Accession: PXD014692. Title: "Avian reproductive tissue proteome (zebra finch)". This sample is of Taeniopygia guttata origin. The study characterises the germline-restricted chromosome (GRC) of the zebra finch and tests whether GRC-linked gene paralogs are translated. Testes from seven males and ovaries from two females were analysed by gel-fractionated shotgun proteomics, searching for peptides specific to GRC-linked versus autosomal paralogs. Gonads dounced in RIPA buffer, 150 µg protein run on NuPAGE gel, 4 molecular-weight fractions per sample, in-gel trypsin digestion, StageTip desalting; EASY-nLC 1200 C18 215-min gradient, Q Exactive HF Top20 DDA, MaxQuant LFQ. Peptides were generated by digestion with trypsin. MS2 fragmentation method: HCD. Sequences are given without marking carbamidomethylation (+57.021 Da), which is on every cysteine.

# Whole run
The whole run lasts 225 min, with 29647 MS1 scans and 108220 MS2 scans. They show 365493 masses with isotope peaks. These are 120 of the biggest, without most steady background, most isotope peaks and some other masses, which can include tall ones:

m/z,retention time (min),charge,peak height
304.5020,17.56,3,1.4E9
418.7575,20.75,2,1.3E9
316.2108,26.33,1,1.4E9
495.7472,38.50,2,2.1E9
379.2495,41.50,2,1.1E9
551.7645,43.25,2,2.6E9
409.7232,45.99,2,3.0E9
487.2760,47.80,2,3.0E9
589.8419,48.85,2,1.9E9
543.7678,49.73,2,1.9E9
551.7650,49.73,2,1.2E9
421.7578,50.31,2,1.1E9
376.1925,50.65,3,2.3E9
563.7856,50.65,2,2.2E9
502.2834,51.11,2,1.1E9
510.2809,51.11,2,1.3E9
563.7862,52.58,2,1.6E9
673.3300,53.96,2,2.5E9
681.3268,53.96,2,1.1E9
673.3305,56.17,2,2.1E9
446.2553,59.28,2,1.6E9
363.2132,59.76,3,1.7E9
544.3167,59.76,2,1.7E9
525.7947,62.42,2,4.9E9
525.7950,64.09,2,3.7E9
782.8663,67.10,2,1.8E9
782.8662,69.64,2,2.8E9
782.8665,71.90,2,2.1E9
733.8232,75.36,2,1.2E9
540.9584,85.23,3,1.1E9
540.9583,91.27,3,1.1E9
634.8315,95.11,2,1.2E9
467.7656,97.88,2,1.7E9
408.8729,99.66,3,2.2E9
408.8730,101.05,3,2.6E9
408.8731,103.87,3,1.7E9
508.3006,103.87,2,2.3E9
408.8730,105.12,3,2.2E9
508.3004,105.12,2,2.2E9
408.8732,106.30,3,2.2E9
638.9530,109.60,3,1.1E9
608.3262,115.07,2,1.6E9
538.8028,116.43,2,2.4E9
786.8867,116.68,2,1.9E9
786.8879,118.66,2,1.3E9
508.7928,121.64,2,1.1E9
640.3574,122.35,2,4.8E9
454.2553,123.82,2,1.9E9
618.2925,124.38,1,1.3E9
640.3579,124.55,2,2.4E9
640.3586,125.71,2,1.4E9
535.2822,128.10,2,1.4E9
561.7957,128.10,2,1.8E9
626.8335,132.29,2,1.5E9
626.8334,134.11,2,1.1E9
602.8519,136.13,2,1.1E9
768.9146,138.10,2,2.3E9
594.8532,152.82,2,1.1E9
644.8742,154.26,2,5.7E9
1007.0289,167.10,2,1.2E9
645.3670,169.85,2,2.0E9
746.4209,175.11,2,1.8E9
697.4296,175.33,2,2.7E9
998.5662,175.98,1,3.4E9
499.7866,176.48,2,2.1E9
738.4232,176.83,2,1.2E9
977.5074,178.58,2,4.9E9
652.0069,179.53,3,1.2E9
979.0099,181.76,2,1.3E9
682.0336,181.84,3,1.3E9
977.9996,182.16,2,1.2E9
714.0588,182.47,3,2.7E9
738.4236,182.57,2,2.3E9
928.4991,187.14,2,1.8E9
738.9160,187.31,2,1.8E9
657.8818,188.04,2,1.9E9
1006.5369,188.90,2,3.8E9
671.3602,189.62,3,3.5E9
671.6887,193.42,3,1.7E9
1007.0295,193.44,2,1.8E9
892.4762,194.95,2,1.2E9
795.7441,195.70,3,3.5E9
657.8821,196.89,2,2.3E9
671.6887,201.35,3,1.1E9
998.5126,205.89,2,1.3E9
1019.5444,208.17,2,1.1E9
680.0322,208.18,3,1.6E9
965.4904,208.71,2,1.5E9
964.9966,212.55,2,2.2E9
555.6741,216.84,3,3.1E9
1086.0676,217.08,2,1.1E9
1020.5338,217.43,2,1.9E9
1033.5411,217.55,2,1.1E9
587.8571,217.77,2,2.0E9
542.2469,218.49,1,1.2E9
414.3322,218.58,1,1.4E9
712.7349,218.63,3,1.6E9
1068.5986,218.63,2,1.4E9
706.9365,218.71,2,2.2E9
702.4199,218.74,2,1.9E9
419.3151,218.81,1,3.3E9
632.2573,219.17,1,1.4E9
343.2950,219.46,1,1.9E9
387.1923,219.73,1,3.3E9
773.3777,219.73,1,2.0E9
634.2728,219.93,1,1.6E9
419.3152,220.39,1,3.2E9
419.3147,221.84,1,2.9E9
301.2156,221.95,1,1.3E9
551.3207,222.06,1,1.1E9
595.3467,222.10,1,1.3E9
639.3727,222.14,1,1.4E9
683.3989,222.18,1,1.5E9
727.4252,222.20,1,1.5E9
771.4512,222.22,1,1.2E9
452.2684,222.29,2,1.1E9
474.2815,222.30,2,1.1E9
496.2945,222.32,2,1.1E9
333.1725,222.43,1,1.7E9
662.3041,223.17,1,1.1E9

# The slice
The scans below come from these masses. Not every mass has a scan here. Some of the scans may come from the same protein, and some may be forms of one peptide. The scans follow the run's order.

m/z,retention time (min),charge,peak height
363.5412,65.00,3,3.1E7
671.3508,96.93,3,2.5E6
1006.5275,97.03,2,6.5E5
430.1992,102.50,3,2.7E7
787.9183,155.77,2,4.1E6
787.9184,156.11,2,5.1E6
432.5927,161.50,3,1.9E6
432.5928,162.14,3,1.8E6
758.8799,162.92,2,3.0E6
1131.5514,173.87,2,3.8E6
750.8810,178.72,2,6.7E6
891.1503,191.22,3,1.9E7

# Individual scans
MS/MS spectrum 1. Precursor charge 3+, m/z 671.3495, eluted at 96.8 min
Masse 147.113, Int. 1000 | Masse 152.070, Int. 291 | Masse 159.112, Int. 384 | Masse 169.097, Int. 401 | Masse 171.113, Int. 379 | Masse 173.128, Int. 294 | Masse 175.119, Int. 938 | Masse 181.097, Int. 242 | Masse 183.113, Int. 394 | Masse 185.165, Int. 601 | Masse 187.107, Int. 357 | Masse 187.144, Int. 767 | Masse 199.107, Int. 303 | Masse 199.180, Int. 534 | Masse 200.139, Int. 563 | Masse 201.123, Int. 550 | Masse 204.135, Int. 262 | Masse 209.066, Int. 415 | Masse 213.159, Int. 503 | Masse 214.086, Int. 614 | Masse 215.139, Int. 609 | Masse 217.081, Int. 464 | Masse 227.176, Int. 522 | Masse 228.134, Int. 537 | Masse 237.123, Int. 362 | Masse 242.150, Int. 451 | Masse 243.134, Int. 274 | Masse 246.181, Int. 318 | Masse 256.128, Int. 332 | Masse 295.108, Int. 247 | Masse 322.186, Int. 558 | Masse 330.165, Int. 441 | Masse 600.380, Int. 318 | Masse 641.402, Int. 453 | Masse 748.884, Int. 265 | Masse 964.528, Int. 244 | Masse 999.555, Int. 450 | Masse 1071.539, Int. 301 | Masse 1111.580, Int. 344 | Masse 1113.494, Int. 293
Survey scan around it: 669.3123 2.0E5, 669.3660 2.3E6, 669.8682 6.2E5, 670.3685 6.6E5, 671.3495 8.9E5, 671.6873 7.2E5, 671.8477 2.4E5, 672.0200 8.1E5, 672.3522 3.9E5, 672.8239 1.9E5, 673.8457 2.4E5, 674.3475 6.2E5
Labelled peaks: y1 147.113 | a2 159.112 | b2-H2O 169.097 | b2 187.107 | y2 246.181 | b3-H2O 256.128 | int SEL 330.165 | y6 641.402 | y14(2+) 748.884 | y9 964.528 | y10 1111.580
Plausible peptides:
1. VSSELVTGQFADHPAVQVK [strong]

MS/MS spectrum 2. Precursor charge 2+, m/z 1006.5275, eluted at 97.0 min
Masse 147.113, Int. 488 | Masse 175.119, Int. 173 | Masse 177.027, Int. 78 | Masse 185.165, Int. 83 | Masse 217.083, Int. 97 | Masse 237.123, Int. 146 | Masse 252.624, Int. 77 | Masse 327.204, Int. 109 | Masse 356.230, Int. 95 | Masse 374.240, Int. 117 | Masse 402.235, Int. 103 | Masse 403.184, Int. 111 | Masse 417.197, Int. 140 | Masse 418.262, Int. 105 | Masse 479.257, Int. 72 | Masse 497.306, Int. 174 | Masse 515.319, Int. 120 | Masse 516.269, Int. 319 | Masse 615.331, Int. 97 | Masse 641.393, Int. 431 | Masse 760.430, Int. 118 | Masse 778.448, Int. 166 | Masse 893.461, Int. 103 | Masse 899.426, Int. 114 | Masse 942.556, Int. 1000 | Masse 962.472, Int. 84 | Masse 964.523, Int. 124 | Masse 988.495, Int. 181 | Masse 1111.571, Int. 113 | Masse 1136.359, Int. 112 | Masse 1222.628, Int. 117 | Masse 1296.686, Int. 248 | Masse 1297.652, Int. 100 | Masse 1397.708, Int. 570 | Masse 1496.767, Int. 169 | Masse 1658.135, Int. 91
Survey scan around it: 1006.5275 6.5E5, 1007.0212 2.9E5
Same neutral mass as scan 1, at another charge and at about the same time. Recurring here: that scan's y1, y6, y9 and y10.
Labelled peaks: y1 147.113 | int SE 217.083 | int VQV 327.204 | y3-H2O 356.230 | y3 374.240 | b4 403.184 | int SSEL 417.197 | b5 516.269 | b6 615.331 | y6 641.393 | y7 778.448 | y9 964.523 | y10 1111.571 | y11-NH3 1222.628 | y12 1296.686 | y13 1397.708 | y14 1496.767
Plausible peptides:
1. VSSELVTGQFADHPAVQVK [very strong]

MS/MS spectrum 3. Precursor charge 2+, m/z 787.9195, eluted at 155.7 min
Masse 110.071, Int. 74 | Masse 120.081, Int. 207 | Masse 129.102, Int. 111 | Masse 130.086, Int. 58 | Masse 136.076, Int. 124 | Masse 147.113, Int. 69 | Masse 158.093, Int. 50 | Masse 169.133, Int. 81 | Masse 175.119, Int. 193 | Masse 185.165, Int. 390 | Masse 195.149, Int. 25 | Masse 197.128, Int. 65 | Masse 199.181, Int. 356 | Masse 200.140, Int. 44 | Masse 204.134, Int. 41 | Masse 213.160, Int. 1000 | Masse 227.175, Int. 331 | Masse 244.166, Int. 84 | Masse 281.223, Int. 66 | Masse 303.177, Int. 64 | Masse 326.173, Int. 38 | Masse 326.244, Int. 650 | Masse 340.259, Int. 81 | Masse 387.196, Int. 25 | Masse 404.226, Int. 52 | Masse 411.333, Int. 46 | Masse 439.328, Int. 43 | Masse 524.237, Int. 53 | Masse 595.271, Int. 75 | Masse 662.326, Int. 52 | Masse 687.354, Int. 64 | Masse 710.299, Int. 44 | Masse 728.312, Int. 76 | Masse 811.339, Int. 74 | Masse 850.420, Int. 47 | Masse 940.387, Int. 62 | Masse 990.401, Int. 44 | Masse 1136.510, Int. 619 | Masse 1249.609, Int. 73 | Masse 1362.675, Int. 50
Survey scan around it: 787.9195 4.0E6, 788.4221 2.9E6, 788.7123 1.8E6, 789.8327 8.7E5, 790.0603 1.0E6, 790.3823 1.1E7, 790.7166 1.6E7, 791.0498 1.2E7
Labelled peaks: immonium F 120.081 | y1-H2O 129.102 | y1-NH3 130.086 | y1 147.113 | int PV-CO 169.133 | a2 185.165 | b2-H2O 195.149 | int PV 197.128 | int LI-CO 199.181 | b2 213.160 | int LI 227.175 | int PVE 326.173 | b3 326.244 | a4 411.333 | b4 439.328 | y4 524.237 | y5 595.271 | y6 710.299 | y7 811.339 | y8 940.387 | y10 1136.510 | y12 1362.675
Plausible peptides:
1. IVLIPVETDADFDK [very strong]

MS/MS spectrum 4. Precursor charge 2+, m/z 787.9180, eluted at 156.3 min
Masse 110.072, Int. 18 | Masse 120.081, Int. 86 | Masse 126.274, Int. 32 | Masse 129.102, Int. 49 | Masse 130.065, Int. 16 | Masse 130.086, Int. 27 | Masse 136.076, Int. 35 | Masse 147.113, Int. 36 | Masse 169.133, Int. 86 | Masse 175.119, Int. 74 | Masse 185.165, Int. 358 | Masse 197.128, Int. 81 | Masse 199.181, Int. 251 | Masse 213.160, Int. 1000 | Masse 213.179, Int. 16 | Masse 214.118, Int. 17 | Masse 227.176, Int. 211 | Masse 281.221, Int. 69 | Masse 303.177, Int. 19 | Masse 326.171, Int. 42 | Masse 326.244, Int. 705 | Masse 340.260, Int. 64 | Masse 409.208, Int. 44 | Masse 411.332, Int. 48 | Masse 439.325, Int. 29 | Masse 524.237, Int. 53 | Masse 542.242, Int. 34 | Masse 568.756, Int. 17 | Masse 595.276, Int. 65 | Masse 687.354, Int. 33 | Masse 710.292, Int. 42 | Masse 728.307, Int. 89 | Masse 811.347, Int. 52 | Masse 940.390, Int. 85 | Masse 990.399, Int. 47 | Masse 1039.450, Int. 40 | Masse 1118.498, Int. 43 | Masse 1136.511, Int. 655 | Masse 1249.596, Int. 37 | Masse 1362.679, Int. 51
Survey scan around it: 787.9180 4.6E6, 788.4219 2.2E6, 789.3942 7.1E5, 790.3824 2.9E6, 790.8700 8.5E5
Same precursor as scan 3. Shared peaks include that scan's y1, y4, y5, y6, y7, y8, y10 and y12.
Labelled peaks: immonium F 120.081 | y1-H2O 129.102 | y1-NH3 130.086 | y1 147.113 | int PV-CO 169.133 | a2 185.165 | int PV 197.128 | int LI-CO 199.181 | b2 213.160 | int LI 227.176 | int PVE 326.171 | b3 326.244 | y3 409.208 | a4 411.332 | b4 439.325 | y4 524.237 | int PVETD 542.242 | y10(2+) 568.756 | y5 595.276 | y6 710.292 | y7 811.347 | y8 940.390 | y9 1039.450 | y10-H2O 1118.498 | y10 1136.511 | y11 1249.596 | y12 1362.679
Plausible peptides:
1. IVLIPVETDADFDK [very strong]

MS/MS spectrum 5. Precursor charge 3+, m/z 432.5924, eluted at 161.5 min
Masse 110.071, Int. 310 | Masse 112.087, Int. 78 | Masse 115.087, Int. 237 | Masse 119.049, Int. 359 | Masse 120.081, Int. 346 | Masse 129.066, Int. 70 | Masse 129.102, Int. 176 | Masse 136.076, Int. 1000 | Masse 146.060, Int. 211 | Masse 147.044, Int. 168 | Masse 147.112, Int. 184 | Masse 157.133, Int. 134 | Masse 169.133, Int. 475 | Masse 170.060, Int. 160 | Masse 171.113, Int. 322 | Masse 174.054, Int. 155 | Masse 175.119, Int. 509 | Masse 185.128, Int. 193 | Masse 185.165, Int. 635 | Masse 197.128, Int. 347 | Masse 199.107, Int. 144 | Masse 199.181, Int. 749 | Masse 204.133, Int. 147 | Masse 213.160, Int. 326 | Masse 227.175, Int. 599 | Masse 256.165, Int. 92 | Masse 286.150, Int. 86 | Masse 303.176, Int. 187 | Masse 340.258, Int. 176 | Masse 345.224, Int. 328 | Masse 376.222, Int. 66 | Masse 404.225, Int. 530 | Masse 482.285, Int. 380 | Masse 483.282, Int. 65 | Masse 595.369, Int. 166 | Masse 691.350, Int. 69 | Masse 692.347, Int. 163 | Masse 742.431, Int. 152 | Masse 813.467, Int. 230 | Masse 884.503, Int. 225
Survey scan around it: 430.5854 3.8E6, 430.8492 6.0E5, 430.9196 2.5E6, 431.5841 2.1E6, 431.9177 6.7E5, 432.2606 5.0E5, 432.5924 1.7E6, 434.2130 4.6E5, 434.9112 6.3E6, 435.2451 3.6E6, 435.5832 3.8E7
Labelled peaks: immonium H 110.071 | immonium R-NH3 112.087 | immonium F 120.081 | a2 171.113 | y1 175.119 | b2 199.107 | int LAA 256.165 | y3 345.224 | y4 482.285 | y5 595.369 | y6 742.431 | y7 813.467 | y8 884.503
Plausible peptides:
1. TPVLAAFLHGIR via the M+1 peak [very strong]

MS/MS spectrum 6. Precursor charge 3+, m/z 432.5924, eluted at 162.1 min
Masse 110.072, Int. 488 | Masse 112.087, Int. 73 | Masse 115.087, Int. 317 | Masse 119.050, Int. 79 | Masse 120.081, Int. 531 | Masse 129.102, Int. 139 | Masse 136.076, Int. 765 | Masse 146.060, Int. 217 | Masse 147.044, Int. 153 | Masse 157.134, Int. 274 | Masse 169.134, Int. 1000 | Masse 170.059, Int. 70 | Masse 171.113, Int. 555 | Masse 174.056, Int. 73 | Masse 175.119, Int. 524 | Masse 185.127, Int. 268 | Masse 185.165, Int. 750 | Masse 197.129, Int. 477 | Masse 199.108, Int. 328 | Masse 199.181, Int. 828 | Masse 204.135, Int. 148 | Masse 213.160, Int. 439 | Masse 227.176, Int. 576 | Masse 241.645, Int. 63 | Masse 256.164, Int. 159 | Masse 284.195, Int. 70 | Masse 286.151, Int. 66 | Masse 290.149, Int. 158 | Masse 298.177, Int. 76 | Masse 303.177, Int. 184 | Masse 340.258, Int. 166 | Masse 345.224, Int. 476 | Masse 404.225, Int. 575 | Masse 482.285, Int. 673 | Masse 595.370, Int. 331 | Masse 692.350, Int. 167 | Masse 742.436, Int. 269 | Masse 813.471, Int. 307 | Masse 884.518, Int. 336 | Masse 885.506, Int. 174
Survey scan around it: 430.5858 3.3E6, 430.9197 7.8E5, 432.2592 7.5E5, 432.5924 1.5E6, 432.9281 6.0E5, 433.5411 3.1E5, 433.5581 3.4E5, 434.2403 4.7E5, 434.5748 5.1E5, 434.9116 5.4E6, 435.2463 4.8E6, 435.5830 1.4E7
Labelled peaks: immonium H 110.072 | immonium R-NH3 112.087 | immonium F 120.081 | a2 171.113 | y1 175.119 | b2 199.108 | y4(2+) 241.645 | int LAA 256.164 | int VLA 284.195 | int AAF 290.149 | b3 298.177 | y3 345.224 | y4 482.285 | y5 595.370 | y6 742.436 | y8 884.518
Plausible peptides:
1. TPVLAAFLHGIR via the M+1 peak [very strong]

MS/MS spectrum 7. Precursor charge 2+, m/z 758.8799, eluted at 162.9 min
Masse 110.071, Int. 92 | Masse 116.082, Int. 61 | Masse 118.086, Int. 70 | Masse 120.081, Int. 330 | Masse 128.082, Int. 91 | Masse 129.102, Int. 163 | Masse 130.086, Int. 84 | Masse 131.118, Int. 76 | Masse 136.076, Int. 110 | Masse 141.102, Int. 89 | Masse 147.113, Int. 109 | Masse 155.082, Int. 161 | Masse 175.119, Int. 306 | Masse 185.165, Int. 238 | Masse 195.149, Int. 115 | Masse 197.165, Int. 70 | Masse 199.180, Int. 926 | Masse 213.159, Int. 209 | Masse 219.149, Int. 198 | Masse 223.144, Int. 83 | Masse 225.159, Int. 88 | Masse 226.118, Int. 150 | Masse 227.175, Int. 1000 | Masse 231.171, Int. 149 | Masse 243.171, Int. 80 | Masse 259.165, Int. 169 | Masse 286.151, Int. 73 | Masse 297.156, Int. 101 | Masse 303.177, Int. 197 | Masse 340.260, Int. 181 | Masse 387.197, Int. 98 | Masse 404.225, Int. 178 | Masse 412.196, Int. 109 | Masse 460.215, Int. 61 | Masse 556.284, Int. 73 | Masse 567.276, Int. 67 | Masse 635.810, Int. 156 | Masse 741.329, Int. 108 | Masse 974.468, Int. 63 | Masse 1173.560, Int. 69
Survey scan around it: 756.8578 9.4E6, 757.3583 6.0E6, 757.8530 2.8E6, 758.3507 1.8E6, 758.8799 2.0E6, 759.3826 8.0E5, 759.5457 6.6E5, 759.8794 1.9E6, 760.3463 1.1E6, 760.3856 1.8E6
Labelled peaks: immonium F 120.081 | y1-H2O 129.102 | y1-NH3 130.086 | y1 147.113 | a2 219.149 | y5 567.276 | y12(2+) 635.810 | y8 974.468 | y11 1173.560
Plausible peptides:
1. FVPGAAFM[Oxidation]LGFSEK [strong]

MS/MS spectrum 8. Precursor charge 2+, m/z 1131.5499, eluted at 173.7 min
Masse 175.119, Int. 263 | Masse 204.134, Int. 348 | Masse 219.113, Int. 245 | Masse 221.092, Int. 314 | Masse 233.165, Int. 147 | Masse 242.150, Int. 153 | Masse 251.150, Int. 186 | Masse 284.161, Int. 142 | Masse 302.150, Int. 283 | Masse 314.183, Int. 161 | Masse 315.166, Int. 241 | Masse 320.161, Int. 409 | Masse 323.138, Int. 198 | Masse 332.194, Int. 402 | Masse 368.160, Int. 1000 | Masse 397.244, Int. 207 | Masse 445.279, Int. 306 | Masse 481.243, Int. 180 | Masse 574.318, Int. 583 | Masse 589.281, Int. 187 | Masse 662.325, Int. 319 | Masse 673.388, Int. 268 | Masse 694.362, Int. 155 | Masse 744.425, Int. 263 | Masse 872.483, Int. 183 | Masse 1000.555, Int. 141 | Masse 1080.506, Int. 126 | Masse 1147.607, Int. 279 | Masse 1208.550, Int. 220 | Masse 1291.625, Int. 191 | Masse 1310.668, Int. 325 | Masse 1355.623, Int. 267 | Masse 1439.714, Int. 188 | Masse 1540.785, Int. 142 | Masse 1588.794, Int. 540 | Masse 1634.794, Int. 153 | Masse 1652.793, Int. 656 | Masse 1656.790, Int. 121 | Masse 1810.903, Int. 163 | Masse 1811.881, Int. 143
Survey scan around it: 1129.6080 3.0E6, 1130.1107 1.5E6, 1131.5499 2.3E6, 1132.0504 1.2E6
Labelled peaks: y2 204.134 | b2 219.113 | int IQ 242.150 | b3-H2O 302.150 | y3-H2O 314.183 | y3-NH3 315.166 | b3 320.161 | y3 332.194 | y4 445.279 | y5 574.318 | b6-H2O 589.281 | y6 673.388 | y7 744.425 | y8 872.483 | y9 1000.555 | y10 1147.607 | y11 1310.668 | y12 1439.714 | y13 1540.785 | y16 1810.903
Plausible peptides:
1. FATMGVNTEYFQQAVEIQGK via the M+1 peak [strong]

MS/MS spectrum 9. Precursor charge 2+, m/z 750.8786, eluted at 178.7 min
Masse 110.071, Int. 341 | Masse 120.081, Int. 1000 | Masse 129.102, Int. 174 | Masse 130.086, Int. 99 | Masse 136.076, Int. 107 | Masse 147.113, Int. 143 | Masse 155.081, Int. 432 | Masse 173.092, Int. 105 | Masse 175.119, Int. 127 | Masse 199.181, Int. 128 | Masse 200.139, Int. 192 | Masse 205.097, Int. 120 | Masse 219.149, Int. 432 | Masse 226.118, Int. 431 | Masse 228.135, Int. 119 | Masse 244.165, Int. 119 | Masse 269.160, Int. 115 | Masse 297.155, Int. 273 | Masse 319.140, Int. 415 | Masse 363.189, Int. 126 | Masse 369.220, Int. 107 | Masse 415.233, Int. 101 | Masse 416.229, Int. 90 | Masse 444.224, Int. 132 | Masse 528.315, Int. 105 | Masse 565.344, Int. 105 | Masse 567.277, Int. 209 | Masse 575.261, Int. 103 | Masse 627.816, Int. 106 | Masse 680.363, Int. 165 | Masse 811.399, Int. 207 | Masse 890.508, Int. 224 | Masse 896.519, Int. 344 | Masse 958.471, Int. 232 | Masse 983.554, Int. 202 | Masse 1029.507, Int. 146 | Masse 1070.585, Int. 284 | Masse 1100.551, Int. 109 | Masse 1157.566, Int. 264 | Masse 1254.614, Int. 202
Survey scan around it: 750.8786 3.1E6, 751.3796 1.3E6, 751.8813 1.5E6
Compared with scan 7, the neutral mass is about 16.00 Da lighter. The peaks in common include scan 7's y1 and y5. Shifted by that mass, divided by the ion's charge: that scan's y8 to 958.471, y11 to 1157.566, y12(2+) to 627.816.
Labelled peaks: immonium F 120.081 | y1-H2O 129.102 | y1-NH3 130.086 | y1 147.113 | int PG 155.081 | int GF 205.097 | a2 219.149 | int PGA 226.118 | int PGAA 297.155 | y3 363.189 | int PGAAF 444.224 | y5 567.277 | int PGAAFM 575.261 | y12(2+) 627.816 | y6 680.363 | y7 811.399 | y8 958.471 | y9 1029.507 | y10 1100.551 | y11 1157.566 | y12 1254.614
Plausible peptides:
1. FVPGAAFMLGFSEK [very strong]

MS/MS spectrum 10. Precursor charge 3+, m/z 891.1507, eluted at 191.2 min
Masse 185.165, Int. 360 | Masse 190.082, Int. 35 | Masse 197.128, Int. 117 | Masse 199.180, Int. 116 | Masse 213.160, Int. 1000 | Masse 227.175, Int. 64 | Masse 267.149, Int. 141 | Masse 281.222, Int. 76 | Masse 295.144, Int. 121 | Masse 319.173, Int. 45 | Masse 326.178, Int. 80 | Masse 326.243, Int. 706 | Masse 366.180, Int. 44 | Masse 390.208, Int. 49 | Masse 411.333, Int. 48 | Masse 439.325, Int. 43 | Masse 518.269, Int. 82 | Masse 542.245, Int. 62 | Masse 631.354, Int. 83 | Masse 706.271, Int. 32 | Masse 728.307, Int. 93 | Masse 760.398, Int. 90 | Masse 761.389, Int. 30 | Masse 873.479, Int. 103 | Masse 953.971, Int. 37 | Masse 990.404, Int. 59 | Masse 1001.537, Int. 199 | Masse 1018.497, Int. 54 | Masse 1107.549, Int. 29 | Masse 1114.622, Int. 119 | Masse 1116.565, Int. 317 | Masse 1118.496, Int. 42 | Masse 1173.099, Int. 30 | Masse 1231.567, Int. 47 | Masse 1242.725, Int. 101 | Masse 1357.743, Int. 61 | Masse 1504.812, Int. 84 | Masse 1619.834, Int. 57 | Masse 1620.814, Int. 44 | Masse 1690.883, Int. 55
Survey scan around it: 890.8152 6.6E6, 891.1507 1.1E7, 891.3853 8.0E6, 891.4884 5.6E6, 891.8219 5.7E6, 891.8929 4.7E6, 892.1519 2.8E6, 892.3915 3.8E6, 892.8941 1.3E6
Labelled peaks: a2 185.165 | int PV 197.128 | int LI-CO 199.180 | b2 213.160 | int LI 227.175 | y3 319.173 | b3 326.243 | y4 390.208 | a4 411.333 | b4 439.325 | y5 518.269 | int PVETD 542.245 | y6 631.354 | y7 760.398 | y8 873.479 | y17(2+) 953.971 | y9 1001.537 | y18(2+) 1018.497 | y20-H2O(2+) 1107.549 | y10 1114.622 | y20(2+) 1116.565 | y21(2+) 1173.099 | y11 1242.725 | y12 1357.743 | y13 1504.812 | y14 1619.834 | y15 1690.883
Plausible peptides:
1. IVLIPVETDADFDKIQLEIQAGSR via the M+1 peak [very strong]

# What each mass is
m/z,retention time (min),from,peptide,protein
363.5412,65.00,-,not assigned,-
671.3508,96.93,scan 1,VSSELVTGQFADHPAVQVK,VIT2
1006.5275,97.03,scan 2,VSSELVTGQFADHPAVQVK,VIT2
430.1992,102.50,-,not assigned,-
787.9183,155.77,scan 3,IVLIPVETDADFDK,VIT2
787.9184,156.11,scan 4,IVLIPVETDADFDK,VIT2
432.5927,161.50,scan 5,TPVLAAFLHGIR via the M+1 peak,VIT2
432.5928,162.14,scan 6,TPVLAAFLHGIR via the M+1 peak,VIT2
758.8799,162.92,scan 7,FVPGAAFM[Oxidation]LGFSEK,VIT2
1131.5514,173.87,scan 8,FATMGVNTEYFQQAVEIQGK via the M+1 peak,VIT2
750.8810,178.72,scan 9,FVPGAAFMLGFSEK,VIT2
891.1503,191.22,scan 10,IVLIPVETDADFDKIQLEIQAGSR via the M+1 peak,VIT2

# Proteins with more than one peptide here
- Scans 1, 2, 3, 4, 5, 6, 7, 8, 9 and 10: 6 peptides of Uncharacterized protein (VIT2, H0Z847). These scans cover residues 854-873, 1028-1051, 1447-1458, 1523-1541 and 1561-1574 of its 1919 residues.